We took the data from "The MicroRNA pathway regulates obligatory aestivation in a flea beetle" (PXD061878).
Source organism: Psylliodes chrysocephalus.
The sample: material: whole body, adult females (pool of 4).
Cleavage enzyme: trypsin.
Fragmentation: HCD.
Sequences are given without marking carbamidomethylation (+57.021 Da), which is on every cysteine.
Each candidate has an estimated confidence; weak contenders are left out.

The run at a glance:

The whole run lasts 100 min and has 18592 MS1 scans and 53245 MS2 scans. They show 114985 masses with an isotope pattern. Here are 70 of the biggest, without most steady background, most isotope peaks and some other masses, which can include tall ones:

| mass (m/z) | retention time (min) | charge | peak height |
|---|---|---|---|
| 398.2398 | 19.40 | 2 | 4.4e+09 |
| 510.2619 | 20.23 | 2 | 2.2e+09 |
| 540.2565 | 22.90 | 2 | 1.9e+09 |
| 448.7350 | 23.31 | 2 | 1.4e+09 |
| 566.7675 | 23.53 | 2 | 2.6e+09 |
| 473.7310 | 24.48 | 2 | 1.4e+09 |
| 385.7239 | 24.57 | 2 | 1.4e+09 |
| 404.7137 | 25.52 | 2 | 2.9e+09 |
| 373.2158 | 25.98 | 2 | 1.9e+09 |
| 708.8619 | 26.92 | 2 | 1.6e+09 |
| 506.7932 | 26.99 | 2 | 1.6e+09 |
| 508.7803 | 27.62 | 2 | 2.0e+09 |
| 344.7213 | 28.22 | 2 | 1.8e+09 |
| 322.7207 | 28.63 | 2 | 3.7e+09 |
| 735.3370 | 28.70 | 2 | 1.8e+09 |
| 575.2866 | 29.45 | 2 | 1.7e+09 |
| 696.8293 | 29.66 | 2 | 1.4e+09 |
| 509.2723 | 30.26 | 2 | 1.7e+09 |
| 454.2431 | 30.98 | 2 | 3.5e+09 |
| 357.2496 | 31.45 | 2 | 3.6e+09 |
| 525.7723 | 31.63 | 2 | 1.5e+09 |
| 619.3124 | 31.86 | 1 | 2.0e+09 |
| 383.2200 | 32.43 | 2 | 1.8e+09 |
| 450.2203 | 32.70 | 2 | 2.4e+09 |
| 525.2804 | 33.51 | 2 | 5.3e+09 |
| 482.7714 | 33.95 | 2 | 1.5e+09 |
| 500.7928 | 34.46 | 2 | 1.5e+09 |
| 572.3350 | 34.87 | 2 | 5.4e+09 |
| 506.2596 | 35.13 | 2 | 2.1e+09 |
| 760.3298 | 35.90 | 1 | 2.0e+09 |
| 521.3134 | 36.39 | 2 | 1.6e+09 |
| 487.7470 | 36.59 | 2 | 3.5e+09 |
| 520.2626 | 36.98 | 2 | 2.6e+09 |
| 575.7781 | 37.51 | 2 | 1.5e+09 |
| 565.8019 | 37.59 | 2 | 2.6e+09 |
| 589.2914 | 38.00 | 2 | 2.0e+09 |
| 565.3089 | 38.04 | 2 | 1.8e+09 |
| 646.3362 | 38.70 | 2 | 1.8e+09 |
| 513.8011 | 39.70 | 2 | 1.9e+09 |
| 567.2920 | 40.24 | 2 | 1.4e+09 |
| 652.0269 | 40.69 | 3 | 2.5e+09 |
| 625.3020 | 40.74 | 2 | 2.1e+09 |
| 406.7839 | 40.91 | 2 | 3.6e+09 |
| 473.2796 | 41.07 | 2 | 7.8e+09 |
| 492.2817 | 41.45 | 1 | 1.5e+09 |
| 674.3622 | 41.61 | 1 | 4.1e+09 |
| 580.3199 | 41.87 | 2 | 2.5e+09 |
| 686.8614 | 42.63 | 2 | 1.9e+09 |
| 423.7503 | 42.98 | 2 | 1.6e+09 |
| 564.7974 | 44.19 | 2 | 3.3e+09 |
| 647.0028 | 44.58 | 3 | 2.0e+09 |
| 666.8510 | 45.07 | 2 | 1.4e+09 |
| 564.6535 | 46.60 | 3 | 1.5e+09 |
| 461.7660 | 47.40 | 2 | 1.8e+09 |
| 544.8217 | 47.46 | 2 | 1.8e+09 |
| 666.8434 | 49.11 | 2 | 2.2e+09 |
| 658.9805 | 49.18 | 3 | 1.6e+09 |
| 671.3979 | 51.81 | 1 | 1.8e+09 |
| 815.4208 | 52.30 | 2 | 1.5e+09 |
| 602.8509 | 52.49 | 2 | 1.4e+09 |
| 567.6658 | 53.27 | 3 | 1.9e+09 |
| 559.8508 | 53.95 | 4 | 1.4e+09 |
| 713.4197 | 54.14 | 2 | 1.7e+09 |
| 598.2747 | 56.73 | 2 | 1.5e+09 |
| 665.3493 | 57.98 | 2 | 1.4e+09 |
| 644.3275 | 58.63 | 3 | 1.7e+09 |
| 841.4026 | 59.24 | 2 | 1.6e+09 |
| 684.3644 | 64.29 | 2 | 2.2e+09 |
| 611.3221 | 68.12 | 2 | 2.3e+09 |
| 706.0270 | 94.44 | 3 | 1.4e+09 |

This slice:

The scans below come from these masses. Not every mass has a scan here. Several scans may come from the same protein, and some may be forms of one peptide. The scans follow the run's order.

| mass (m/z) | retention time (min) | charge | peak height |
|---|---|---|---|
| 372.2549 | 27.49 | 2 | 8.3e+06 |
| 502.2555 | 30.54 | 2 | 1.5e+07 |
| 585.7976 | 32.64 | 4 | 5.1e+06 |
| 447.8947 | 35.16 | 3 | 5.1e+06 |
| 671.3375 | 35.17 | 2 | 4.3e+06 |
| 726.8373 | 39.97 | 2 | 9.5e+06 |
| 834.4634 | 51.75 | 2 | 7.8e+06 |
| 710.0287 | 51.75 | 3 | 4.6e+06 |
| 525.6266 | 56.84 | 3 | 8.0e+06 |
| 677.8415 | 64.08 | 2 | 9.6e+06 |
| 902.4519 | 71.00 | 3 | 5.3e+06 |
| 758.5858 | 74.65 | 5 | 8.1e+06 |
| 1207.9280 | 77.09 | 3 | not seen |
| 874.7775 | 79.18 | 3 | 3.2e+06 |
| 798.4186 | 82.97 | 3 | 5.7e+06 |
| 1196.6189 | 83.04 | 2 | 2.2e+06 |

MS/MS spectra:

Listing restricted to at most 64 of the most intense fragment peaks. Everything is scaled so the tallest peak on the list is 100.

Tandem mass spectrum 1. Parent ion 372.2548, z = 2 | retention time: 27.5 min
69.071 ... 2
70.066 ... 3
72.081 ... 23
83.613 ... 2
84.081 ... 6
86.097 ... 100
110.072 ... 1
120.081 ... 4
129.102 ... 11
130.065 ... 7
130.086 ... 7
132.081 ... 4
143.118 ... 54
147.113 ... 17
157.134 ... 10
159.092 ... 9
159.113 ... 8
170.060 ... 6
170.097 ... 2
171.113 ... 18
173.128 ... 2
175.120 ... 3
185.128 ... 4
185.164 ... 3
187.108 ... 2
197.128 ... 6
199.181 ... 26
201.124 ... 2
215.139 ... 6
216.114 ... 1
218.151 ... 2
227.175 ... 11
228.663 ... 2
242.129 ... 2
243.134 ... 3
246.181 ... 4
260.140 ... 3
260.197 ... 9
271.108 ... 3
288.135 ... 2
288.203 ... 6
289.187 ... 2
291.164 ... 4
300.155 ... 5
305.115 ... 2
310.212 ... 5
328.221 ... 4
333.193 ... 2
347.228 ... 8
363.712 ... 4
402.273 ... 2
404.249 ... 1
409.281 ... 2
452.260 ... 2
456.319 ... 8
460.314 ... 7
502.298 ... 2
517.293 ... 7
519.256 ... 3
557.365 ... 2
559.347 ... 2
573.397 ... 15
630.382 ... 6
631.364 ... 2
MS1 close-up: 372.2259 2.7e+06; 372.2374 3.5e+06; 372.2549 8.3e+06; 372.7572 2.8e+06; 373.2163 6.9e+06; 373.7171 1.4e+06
Peaks accounted for:
m/z 72.081: immonium V
m/z 84.081: immonium K-NH3
m/z 86.097: immonium L/I
m/z 129.102: y1-H2O
m/z 130.086: y1-NH3
m/z 143.118: a2
m/z 147.113: y1
m/z 171.113: b2
m/z 173.128: internal TV-CO
m/z 197.128: internal IT-H2O
m/z 199.181: internal LI-CO
m/z 201.124: internal TV
m/z 215.139: internal IT
m/z 227.175: internal LI
m/z 246.181: y2
m/z 310.212: internal IIT-H2O
m/z 328.221: internal IIT
m/z 347.228: y3
m/z 460.314: y4
m/z 573.397: y5
What it could be:
1) GLIITVK 60%
2) GLLSLLK 20%
More than one sequence is compatible with the scan.
From: Uncharacterized protein (PSYICH_LOCUS2010, A0A9P0G7G6), if the peptide is right

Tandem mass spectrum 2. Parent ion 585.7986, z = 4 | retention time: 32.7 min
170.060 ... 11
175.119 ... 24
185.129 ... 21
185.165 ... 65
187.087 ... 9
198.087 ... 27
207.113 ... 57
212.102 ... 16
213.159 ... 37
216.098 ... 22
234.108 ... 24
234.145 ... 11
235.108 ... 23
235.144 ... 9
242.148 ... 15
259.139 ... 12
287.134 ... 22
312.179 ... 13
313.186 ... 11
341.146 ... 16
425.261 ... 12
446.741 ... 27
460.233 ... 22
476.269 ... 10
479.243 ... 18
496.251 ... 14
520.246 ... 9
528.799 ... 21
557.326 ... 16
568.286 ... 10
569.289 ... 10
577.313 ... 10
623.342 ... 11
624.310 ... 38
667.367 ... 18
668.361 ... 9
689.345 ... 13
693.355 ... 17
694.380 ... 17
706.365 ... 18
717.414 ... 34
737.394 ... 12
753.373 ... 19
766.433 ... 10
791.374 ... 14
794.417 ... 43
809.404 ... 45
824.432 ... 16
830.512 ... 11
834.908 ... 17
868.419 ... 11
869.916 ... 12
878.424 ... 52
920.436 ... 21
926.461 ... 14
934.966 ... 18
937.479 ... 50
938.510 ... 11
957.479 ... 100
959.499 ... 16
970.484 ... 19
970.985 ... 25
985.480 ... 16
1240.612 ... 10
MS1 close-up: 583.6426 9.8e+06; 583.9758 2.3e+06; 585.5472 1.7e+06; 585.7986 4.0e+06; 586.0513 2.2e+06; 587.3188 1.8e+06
Peaks accounted for:
m/z 175.119: y1
m/z 198.087: b3-H2O
m/z 216.098: b3
m/z 242.148: internal GAI
m/z 259.139: a4
m/z 287.134: b4
m/z 312.179: y2
m/z 313.186: internal GAIA
m/z 425.261: y3
m/z 667.367: y5
m/z 689.345: y11++
m/z 753.373: y13++
m/z 766.433: y6
m/z 834.908: y14++
m/z 869.916: y15-NH3++
m/z 878.424: y15++
m/z 926.461: y7
m/z 934.966: y16++
m/z 970.484: y17++
m/z 970.985: y17++ isotope
m/z 1240.612: y10
What it could be:
1) ASGAIALSYGAHSNLCVNQIHR at M+1 99%
From: Isovaleryl-CoA dehydrogenase, mitochondrial (PSYICH_LOCUS4367, A0A9P0G5R0)

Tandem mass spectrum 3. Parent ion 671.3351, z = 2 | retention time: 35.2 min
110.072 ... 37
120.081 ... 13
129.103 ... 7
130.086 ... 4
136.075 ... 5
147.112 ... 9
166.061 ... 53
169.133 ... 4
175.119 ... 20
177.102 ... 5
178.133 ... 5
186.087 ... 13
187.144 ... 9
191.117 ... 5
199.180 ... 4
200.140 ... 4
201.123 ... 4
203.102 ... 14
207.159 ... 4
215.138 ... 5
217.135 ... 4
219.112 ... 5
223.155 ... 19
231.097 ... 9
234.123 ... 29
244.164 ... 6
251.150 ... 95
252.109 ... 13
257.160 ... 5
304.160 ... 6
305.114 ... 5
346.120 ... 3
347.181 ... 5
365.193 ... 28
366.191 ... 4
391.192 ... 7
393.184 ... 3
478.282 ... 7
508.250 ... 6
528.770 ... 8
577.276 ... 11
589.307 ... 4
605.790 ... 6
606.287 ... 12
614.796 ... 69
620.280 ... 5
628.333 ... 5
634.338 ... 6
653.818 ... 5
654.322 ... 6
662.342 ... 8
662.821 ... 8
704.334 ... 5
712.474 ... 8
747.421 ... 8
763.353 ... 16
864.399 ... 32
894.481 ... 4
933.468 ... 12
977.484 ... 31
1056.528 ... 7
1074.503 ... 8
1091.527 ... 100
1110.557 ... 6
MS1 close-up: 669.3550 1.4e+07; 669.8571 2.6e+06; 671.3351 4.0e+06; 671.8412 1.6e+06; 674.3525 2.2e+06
Peaks accounted for:
m/z 110.072: immonium H
m/z 175.119: y1
m/z 187.144: internal LT-CO
m/z 215.138: internal LT
m/z 223.155: a2
m/z 251.150: b2
m/z 252.109: internal HN
m/z 304.160: y2
m/z 347.181: b3-H2O
m/z 365.193: b3
m/z 391.192: y3
m/z 478.282: b4
m/z 577.276: y4
m/z 605.790: y9-H2O++
m/z 606.287: y9-NH3++
m/z 614.796: y9++
m/z 662.821: prec-NH3++
m/z 763.353: y5
m/z 864.399: y6
m/z 933.468: b7-H2O
m/z 977.484: y7
m/z 1074.503: y8-NH3
m/z 1091.527: y8
What it could be:
1) IHNLTWWSER 90%
From: Pyrroline-5-carboxylate reductase (PSYICH_LOCUS10584, A0A9P0GH33)

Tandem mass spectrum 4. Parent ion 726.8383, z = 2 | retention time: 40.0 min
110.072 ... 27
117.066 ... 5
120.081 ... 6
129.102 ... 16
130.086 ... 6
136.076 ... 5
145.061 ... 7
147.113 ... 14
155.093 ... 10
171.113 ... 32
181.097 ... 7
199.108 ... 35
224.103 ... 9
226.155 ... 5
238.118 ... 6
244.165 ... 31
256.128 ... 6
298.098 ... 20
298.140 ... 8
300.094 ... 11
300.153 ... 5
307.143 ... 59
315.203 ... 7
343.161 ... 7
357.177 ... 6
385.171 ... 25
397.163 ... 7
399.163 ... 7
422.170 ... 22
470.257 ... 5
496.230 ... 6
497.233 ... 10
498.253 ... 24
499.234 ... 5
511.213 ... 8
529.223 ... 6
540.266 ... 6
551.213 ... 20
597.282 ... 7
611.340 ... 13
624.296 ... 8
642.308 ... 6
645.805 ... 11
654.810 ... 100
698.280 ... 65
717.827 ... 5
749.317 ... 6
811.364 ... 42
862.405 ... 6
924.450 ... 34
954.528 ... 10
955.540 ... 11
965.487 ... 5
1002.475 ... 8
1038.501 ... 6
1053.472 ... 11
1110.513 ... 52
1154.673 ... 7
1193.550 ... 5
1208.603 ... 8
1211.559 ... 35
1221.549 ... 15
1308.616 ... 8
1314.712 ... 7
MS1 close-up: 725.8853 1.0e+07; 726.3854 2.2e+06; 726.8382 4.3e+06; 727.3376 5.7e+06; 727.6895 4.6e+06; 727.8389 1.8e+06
Peaks accounted for:
m/z 117.066: a2
m/z 120.081: immonium F
m/z 129.102: y1-H2O
m/z 130.086: y1-NH3
m/z 145.061: b2
m/z 147.113: y1
m/z 171.113: internal PT-CO
m/z 181.097: internal PT-H2O
m/z 199.108: internal PT
m/z 224.103: b3-H2O
m/z 238.118: internal PTG-H2O
m/z 256.128: internal PTG
m/z 300.153: internal GEL
m/z 307.143: y2
m/z 343.161: b4
m/z 385.171: internal PTGE
m/z 422.170: y3
m/z 498.253: internal PTGEL
m/z 511.213: b6-H2O
m/z 529.223: b6
m/z 551.213: y4
m/z 597.282: y10-H2O++
m/z 611.340: internal PTGELI
m/z 624.296: b7-H2O
m/z 642.308: b7
m/z 645.805: y11-H2O++
m/z 654.810: y11++
m/z 698.280: y5
m/z 717.827: prec-H2O++
m/z 811.364: y6
m/z 924.450: y7
m/z 1110.513: y9
m/z 1193.550: y10-H2O
m/z 1211.559: y10
m/z 1308.616: y11
What it could be:
1) GSPTGELIFEDCK 99%
From: Isovaleryl-CoA dehydrogenase, mitochondrial (PSYICH_LOCUS4367, A0A9P0G5R0)

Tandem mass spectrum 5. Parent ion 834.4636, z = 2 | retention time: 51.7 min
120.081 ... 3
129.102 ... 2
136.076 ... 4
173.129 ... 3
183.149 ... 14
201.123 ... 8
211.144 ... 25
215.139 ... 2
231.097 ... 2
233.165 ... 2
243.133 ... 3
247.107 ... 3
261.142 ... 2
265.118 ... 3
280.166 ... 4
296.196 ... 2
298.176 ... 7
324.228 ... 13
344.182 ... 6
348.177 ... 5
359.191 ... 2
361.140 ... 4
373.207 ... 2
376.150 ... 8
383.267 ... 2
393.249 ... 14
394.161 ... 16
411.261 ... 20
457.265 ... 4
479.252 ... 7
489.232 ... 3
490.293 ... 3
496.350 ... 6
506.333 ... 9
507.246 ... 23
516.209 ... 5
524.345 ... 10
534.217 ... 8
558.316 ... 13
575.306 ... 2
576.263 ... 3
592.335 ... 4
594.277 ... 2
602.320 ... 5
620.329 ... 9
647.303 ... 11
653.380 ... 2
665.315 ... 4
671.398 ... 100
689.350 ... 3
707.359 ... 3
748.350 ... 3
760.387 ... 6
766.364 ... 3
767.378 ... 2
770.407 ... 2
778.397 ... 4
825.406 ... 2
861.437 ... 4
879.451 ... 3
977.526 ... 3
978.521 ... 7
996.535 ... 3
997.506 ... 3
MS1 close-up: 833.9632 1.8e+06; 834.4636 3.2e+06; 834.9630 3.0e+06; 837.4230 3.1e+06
Peaks accounted for: none
What it could be: unknown

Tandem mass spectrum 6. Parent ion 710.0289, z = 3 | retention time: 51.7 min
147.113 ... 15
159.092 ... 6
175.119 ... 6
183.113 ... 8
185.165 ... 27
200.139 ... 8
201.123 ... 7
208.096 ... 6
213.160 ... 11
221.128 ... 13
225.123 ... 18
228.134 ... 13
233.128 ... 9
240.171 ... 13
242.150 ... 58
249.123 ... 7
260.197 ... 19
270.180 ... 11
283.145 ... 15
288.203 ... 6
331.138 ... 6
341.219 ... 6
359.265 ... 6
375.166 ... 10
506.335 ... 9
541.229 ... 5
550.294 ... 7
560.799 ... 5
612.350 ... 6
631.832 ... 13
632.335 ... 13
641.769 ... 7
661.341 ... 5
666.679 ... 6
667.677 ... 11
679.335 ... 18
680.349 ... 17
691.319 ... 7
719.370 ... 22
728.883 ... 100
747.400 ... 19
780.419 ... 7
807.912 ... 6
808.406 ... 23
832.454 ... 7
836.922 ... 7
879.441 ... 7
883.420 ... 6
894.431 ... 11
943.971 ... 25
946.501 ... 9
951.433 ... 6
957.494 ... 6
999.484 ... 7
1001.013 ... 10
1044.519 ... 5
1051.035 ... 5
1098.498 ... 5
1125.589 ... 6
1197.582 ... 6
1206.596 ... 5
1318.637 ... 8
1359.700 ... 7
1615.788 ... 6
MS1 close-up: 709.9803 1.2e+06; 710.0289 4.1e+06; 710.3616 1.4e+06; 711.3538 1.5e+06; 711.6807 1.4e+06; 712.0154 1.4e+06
Peaks accounted for:
m/z 147.113: y1
m/z 185.165: internal VL-CO
m/z 200.139: internal QV-CO
m/z 213.160: internal VL
m/z 225.123: b2-NH3
m/z 228.134: internal QV
m/z 242.150: b2
m/z 260.197: y2
m/z 341.219: b3
m/z 359.265: y3
m/z 506.335: y4
m/z 631.832: y10++
m/z 632.335: y10++ isotope
m/z 680.349: y11++
m/z 728.883: y12++
m/z 836.922: y14++
m/z 894.431: y15++
m/z 943.971: y16++
m/z 999.484: y17-NH3++
m/z 1125.589: y9
m/z 1359.700: y11
What it could be:
1) LQVDTDPPHDYNQVFVLK 99%
From: NTF2-related export protein (PSYICH_LOCUS1654, A0A9P0CFF6)

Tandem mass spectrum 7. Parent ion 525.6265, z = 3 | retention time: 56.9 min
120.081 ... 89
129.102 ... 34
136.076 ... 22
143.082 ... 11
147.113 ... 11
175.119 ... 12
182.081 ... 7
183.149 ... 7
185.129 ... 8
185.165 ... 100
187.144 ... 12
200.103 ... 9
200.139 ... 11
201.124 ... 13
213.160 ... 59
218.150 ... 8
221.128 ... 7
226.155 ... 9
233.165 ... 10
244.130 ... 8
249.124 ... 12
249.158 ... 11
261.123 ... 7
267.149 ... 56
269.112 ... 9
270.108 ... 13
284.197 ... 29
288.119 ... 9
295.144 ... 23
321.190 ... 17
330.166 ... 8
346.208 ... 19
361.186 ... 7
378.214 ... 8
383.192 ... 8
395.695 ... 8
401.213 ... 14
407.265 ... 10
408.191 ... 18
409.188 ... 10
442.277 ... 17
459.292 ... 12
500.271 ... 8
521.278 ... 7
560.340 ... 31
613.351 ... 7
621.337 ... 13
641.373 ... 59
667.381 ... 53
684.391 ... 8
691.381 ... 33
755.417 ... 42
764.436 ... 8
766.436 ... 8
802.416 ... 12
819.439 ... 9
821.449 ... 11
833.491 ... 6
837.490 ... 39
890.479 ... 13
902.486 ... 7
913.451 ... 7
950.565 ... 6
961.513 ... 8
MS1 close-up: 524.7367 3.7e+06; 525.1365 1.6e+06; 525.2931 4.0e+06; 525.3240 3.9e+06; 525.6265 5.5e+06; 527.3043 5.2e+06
Peaks accounted for:
m/z 129.102: y1-H2O
m/z 147.113: y1
m/z 185.165: a2
m/z 200.103: internal GAA
m/z 200.139: y2-H2O
m/z 201.124: y2-NH3
m/z 213.160: b2
m/z 218.150: y2
m/z 270.108: internal ASE-H2O
m/z 284.197: b3
m/z 288.119: internal ASE
m/z 330.166: internal SEL
m/z 346.208: y4
m/z 459.292: y5
m/z 500.271: b5
m/z 560.340: y6
m/z 613.351: b6
m/z 684.391: b7
m/z 691.381: y7
m/z 802.416: y8-NH3
m/z 819.439: y8
m/z 890.479: y9
m/z 961.513: y10
What it could be:
1) VLASELAAQMTLGAAK at M+1 99%
From: Pyrroline-5-carboxylate reductase (PSYICH_LOCUS10584, A0A9P0GH33)

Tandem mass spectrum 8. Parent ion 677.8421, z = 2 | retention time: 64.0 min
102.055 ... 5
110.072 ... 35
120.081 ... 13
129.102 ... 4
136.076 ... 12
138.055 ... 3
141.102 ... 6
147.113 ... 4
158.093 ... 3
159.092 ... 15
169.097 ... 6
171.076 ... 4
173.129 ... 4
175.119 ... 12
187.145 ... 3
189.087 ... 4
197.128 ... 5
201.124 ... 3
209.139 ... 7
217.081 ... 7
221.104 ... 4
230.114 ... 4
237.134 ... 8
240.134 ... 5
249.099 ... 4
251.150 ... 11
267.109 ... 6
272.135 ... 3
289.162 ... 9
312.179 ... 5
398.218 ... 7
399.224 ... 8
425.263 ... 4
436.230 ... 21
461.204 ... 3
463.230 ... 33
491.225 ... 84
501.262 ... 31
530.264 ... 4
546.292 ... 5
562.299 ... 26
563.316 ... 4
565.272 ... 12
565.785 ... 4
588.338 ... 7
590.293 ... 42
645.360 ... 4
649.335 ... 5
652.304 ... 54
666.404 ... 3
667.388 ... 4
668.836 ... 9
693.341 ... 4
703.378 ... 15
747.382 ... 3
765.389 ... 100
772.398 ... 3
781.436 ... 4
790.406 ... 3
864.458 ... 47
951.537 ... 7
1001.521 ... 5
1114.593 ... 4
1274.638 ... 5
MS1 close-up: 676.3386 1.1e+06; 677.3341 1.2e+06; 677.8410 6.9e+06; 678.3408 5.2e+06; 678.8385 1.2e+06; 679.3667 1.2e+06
Peaks accounted for:
m/z 102.055: immonium E
m/z 110.072: immonium H
m/z 120.081: immonium F
m/z 158.093: y1-NH3
m/z 173.129: internal LS-CO
m/z 175.119: y1
m/z 189.087: internal SE-CO
m/z 197.128: a2
m/z 201.124: internal LS
m/z 209.139: internal HV-CO
m/z 217.081: internal SE
m/z 237.134: internal HV
m/z 249.099: internal EH-H2O
m/z 267.109: internal EH
m/z 272.135: y3-NH3
m/z 289.162: y3
m/z 436.230: y4
m/z 463.230: a4
m/z 491.225: b4
m/z 501.262: y9++
m/z 562.299: a5
m/z 565.272: y5
m/z 565.785: y10++
m/z 590.293: b5
m/z 652.304: y6
m/z 668.836: prec-H2O++
m/z 703.378: b6
m/z 747.382: y7-H2O
m/z 765.389: y7
m/z 772.398: b7-H2O
m/z 790.406: b7
m/z 864.458: y8
m/z 1001.521: y9
What it could be:
1) [-17.0265]-QLEHVLSEFGGR 99%
From: Pyrroline-5-carboxylate reductase (PSYICH_LOCUS10584, A0A9P0GH33)

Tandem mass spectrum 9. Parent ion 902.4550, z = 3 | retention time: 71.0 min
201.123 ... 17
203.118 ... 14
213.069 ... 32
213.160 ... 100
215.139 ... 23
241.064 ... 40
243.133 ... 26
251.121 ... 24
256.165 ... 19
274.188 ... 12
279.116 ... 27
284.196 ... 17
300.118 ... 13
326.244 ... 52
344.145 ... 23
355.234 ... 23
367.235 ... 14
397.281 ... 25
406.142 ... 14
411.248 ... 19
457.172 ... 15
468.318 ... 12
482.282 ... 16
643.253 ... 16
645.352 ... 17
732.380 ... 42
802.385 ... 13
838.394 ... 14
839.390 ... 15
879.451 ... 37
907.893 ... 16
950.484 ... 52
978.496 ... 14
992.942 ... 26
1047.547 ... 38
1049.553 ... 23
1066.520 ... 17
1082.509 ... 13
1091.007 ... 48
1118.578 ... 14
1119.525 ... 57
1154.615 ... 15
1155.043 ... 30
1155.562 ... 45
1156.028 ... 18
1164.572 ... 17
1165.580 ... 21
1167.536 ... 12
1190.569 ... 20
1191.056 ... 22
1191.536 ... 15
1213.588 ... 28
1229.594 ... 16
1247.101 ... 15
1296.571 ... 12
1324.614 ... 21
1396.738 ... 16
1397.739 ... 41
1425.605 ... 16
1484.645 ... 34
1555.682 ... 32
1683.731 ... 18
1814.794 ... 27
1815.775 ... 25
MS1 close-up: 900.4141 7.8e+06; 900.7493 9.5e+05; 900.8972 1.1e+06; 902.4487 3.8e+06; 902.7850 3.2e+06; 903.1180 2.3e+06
Peaks accounted for:
m/z 213.160: b2
m/z 256.165: internal LAA
m/z 274.188: y2
m/z 284.196: internal VLA
m/z 326.244: b3
m/z 355.234: internal VLAA
m/z 367.235: internal PVGI
m/z 397.281: b4
m/z 411.248: y3
m/z 468.318: b5
m/z 482.282: y4
m/z 645.352: y5
m/z 732.380: y6
m/z 879.451: y7
m/z 907.893: y15++
m/z 950.484: y8
m/z 992.942: y17++
m/z 1049.553: y9
m/z 1091.007: y19++
m/z 1119.525: y20++
m/z 1155.043: y21++
m/z 1164.572: y10
m/z 1165.580: y10 isotope
m/z 1247.101: y23++
m/z 1324.614: y11
m/z 1484.645: y12
m/z 1555.682: y13
m/z 1683.731: y14
m/z 1814.794: y15
What it could be:
1) LVLAAGPVGIMQACCDVAFSYAHVR 99%
From: Isovaleryl-CoA dehydrogenase, mitochondrial (PSYICH_LOCUS4367, A0A9P0G5R0)

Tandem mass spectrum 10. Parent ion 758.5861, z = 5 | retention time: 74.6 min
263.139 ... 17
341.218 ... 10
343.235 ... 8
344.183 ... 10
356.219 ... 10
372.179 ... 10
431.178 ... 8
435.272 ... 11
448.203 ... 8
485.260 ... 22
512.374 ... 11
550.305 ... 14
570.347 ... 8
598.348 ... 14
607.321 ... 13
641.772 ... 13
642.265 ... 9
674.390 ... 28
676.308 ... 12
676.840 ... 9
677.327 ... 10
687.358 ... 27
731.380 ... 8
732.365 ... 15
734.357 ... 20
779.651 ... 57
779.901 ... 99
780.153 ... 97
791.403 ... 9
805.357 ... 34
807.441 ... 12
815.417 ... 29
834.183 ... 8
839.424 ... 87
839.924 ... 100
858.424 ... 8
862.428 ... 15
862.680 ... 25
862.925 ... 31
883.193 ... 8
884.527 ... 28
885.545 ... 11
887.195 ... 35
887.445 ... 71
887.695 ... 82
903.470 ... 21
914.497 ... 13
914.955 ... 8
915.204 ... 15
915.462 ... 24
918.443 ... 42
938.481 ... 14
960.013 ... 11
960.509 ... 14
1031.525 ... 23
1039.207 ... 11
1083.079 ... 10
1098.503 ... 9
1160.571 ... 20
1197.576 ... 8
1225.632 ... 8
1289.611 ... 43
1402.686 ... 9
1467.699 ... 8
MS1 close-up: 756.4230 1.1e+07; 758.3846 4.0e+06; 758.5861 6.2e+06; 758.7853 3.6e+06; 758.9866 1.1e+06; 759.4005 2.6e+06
Peaks accounted for:
m/z 341.218: b3
m/z 344.183: y5++
m/z 435.272: y3
m/z 550.305: y4
m/z 676.840: y11++
m/z 687.358: y5
m/z 734.357: y12++
m/z 815.417: y6
m/z 839.424: y14++
m/z 839.924: y14++ isotope
m/z 903.470: y15++
m/z 914.497: y7
m/z 960.013: y16++
m/z 960.509: y16++ isotope
m/z 1039.207: y26+++
m/z 1083.079: y18++
m/z 1467.699: y12
What it could be:
1) LQVDTDPPHDYNQVFVLKPLN[+0.9840]GSFFVQHDIFR at M+2 90%
From: NTF2-related export protein (PSYICH_LOCUS1654, A0A9P0CFF6)

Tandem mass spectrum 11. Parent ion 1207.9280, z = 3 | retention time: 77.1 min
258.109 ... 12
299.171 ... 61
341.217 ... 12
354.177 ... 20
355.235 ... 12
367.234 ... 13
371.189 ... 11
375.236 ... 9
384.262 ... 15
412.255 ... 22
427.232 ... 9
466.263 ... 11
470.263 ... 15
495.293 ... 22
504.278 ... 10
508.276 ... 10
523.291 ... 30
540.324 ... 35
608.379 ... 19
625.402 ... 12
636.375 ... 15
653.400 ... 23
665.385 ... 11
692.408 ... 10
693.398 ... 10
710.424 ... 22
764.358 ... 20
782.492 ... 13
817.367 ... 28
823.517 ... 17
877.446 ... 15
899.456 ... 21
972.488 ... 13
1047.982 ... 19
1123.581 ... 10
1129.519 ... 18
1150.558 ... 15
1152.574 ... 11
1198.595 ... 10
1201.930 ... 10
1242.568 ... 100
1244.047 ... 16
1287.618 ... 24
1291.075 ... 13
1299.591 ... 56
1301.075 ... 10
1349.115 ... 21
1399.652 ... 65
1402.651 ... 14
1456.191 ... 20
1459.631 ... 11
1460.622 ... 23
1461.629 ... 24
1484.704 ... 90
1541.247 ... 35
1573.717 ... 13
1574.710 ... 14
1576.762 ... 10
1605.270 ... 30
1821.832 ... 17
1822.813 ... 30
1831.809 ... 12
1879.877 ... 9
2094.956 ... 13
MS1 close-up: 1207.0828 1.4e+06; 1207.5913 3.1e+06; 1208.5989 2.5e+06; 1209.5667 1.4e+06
Peaks accounted for:
m/z 299.171: b3
m/z 355.235: internal LGAL
m/z 375.236: y3
m/z 384.262: a4
m/z 412.255: b4
m/z 504.278: y4
m/z 523.291: b6-NH3
m/z 540.324: b6
m/z 625.402: a7
m/z 636.375: b7-NH3
m/z 653.400: b7
m/z 692.408: b8-H2O
m/z 693.398: b8-NH3
m/z 710.424: b8
m/z 764.358: y6
m/z 823.517: b9
m/z 877.446: y7
m/z 1047.982: y19++
m/z 1129.519: y20++
m/z 1150.558: y9
m/z 1201.930: prec-NH3+++
m/z 1242.568: y22++
m/z 1287.618: y10
m/z 1291.075: y23-NH3++
m/z 1299.591: y23++
m/z 1349.115: y24++
m/z 1399.652: y25++
m/z 1402.651: y11
m/z 1456.191: y26++
m/z 1484.704: y27++
m/z 1541.247: y28++
m/z 1576.762: y29++
m/z 1605.270: y30++
m/z 1879.877: y16
m/z 2094.956: y19
What it could be:
1) LGQLGALGITVNPEYGGTGGSYLDHCIIMEELSR at M+1 99%
From: Isovaleryl-CoA dehydrogenase, mitochondrial (PSYICH_LOCUS4367, A0A9P0G5R0)

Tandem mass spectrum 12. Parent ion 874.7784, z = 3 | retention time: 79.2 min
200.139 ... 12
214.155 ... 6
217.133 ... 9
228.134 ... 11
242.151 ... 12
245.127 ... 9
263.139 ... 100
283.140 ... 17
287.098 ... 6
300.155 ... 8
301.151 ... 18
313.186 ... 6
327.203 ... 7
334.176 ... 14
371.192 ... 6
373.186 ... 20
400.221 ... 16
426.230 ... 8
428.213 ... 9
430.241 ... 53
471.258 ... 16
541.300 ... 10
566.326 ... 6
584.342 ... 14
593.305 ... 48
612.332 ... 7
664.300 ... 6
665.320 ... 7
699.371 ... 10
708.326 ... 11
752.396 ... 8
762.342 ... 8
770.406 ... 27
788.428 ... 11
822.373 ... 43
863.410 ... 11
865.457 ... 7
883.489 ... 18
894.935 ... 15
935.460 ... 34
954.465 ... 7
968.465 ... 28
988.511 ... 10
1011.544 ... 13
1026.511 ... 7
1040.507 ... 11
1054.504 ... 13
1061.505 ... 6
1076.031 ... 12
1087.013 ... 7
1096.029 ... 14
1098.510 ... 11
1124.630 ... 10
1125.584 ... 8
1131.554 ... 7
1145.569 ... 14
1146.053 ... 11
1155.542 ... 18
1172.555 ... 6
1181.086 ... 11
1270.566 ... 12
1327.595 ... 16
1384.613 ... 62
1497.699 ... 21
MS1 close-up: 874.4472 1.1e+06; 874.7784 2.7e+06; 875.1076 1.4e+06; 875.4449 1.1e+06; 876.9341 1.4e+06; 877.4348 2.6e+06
Peaks accounted for:
m/z 200.139: internal QV-CO
m/z 214.155: internal IQ-CO
m/z 228.134: internal QV
m/z 242.151: internal IQ
m/z 283.140: b3-H2O
m/z 287.098: internal GGN[+0.9840]G
m/z 300.155: internal ALD
m/z 301.151: b3
m/z 313.186: internal AIQ
m/z 334.176: internal GYI
m/z 371.192: internal ALDA
m/z 400.221: b4
m/z 428.213: internal DAIQ
m/z 430.241: y4
m/z 471.258: b5
m/z 566.326: b6-H2O
m/z 584.342: b6
m/z 593.305: y5
m/z 664.300: y12++
m/z 699.371: b7
m/z 708.326: y6
m/z 752.396: b8-H2O
m/z 770.406: b8
m/z 822.373: y7
m/z 883.489: b9
m/z 935.460: y8
m/z 1011.544: b10
m/z 1076.031: y20++
m/z 1098.510: y9
m/z 1124.630: b11
m/z 1155.542: y10
m/z 1270.566: y11
m/z 1327.595: y12
m/z 1384.613: y13
m/z 1497.699: y14
What it could be:
1) ATQVALDAIQILGGN[+0.9840]GYINDYPTGR at M+1 90%
From: Isovaleryl-CoA dehydrogenase, mitochondrial (PSYICH_LOCUS4367, A0A9P0G5R0)

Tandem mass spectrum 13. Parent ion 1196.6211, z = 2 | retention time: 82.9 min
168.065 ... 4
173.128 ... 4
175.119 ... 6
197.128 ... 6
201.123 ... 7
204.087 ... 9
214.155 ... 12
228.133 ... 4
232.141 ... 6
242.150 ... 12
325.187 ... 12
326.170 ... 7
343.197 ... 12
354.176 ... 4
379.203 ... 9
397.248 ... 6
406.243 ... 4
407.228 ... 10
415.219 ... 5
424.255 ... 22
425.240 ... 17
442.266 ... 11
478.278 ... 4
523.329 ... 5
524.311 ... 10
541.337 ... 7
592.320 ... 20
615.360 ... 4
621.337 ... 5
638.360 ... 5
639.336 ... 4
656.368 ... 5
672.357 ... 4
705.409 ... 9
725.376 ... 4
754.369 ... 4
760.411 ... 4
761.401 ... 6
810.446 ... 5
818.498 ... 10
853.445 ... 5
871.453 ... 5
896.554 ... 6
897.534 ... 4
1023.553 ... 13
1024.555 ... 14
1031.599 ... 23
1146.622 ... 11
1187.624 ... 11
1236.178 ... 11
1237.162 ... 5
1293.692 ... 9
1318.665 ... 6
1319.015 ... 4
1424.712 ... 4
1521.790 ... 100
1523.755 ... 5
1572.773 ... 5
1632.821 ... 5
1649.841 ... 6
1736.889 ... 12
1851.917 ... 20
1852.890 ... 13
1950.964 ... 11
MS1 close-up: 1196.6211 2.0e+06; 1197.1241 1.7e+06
Peaks accounted for:
m/z 173.128: internal TV-CO
m/z 175.119: y1
m/z 201.123: internal TV
m/z 214.155: a2
m/z 228.133: internal IN
m/z 232.141: y2
m/z 242.150: b2
m/z 325.187: b3-H2O
m/z 326.170: b3-NH3
m/z 343.197: b3
m/z 379.203: y3
m/z 415.219: internal TVVD
m/z 424.255: b4-H2O
m/z 425.240: b4-NH3
m/z 442.266: b4
m/z 478.278: y4
m/z 523.329: b5-H2O
m/z 524.311: b5-NH3
m/z 541.337: b5
m/z 592.320: y5
m/z 638.360: b6-H2O
m/z 639.336: b6-NH3
m/z 656.368: b6
m/z 705.409: y6
m/z 725.376: b7-H2O
m/z 761.401: y14++
m/z 818.498: y7
m/z 853.445: b8-H2O
m/z 871.453: b8
m/z 1031.599: y10
m/z 1146.622: y11
m/z 1187.624: prec-H2O++
m/z 1293.692: y12
m/z 1424.712: y13
m/z 1521.790: y14
m/z 1632.821: y15-NH3
m/z 1649.841: y15
m/z 1736.889: y16
m/z 1851.917: y17
m/z 1950.964: y18
What it could be:
1) QITVVDSQPMFDGGVLINVFGR 99%
From: NTF2-related export protein (PSYICH_LOCUS1654, A0A9P0CFF6)

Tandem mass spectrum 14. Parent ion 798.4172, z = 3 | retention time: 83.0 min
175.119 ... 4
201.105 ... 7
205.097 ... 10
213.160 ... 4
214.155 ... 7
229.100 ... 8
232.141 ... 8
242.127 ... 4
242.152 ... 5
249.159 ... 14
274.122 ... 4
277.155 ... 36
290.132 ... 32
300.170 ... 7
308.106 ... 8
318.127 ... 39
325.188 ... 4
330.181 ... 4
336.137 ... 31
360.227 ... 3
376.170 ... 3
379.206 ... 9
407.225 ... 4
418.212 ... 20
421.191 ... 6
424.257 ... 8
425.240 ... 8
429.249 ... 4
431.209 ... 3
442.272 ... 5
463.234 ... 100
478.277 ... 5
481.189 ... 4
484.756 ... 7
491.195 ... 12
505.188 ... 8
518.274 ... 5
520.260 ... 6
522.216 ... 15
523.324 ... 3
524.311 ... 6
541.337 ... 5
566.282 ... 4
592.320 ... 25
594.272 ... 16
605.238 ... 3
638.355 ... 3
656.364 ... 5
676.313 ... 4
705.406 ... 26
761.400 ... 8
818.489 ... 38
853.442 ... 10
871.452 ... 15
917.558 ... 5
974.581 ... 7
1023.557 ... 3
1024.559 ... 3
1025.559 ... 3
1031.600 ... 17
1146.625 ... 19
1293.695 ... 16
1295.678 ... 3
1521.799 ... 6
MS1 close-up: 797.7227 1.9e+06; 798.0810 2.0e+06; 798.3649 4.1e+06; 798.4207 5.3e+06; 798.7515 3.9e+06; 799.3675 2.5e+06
Peaks accounted for:
m/z 175.119: y1
m/z 214.155: a2
m/z 232.141: y2
m/z 242.152: b2
m/z 325.188: b3-H2O
m/z 376.170: internal PMF
m/z 379.206: y3
m/z 418.212: internal NVFG
m/z 424.257: b4-H2O
m/z 425.240: b4-NH3
m/z 442.272: b4
m/z 478.277: y4
m/z 491.195: internal PMFD
m/z 523.324: b5-H2O
m/z 524.311: b5-NH3
m/z 541.337: b5
m/z 592.320: y5
m/z 605.238: internal PMFDGG
m/z 638.355: b6-H2O
m/z 656.364: b6
m/z 705.406: y6
m/z 761.400: y14++
m/z 818.489: y7
m/z 853.442: b8-H2O
m/z 871.452: b8
m/z 917.558: y8
m/z 974.581: y9
m/z 1031.600: y10
m/z 1146.625: y11
m/z 1293.695: y12
m/z 1521.799: y14
What it could be:
1) QITVVDSQPMFDGGVLINVFGR at M+1 99%
From: NTF2-related export protein (PSYICH_LOCUS1654, A0A9P0CFF6)

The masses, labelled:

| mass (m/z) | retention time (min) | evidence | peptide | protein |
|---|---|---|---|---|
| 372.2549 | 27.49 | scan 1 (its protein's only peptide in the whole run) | GLIITVK (uncertain) | Uncharacterized protein (A0A9P0G7G6), if the peptide is right (rests on one peptide) |
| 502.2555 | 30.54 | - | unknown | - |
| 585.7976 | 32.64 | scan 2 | ASGAIALSYGAHSNLCVNQIHR at M+1 | Isovaleryl-CoA dehydrogenase, mitochondrial (A0A9P0G5R0) |
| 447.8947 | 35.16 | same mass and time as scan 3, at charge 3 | IHNLTWWSER | Pyrroline-5-carboxylate reductase (A0A9P0GH33) |
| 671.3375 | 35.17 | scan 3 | IHNLTWWSER | Pyrroline-5-carboxylate reductase (A0A9P0GH33) |
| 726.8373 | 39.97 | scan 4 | GSPTGELIFEDCK | Isovaleryl-CoA dehydrogenase, mitochondrial (A0A9P0G5R0) |
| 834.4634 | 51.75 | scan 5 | unknown | - |
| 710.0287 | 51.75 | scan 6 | LQVDTDPPHDYNQVFVLK | NTF2-related export protein (A0A9P0CFF6) |
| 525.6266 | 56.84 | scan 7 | VLASELAAQMTLGAAK at M+1 | Pyrroline-5-carboxylate reductase (A0A9P0GH33) |
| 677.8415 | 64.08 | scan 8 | [-17.0265]-QLEHVLSEFGGR | Pyrroline-5-carboxylate reductase (A0A9P0GH33) |
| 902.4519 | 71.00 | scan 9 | LVLAAGPVGIMQACCDVAFSYAHVR | Isovaleryl-CoA dehydrogenase, mitochondrial (A0A9P0G5R0) |
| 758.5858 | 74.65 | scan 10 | LQVDTDPPHDYNQVFVLKPLN[+0.9840]GSFFVQHDIFR at M+2 | NTF2-related export protein (A0A9P0CFF6) |
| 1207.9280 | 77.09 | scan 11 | LGQLGALGITVNPEYGGTGGSYLDHCIIMEELSR at M+1 | Isovaleryl-CoA dehydrogenase, mitochondrial (A0A9P0G5R0) |
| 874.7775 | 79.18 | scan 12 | ATQVALDAIQILGGN[+0.9840]GYINDYPTGR at M+1 | Isovaleryl-CoA dehydrogenase, mitochondrial (A0A9P0G5R0) |
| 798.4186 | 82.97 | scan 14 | QITVVDSQPMFDGGVLINVFGR at M+1 | NTF2-related export protein (A0A9P0CFF6) |
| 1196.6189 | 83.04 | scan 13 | QITVVDSQPMFDGGVLINVFGR | NTF2-related export protein (A0A9P0CFF6) |

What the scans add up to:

- Scans 2, 4, 9, 11 and 12: 5 peptides of Isovaleryl-CoA dehydrogenase, mitochondrial (PSYICH_LOCUS4367, A0A9P0G5R0). These scans cover residues 78-133, 241-253, 279-303 and 362-386 of its 417 residues.
- Scans 3, 7 and 8: 3 peptides of Pyrroline-5-carboxylate reductase (PSYICH_LOCUS10584, A0A9P0GH33). These scans cover residues 48-57, 115-126 and 210-225 of its 282 residues.
- Scans 6, 10, 13 and 14: 3 peptides of NTF2-related export protein (PSYICH_LOCUS1654, A0A9P0CFF6). These scans cover residues 70-123 of its 130 residues.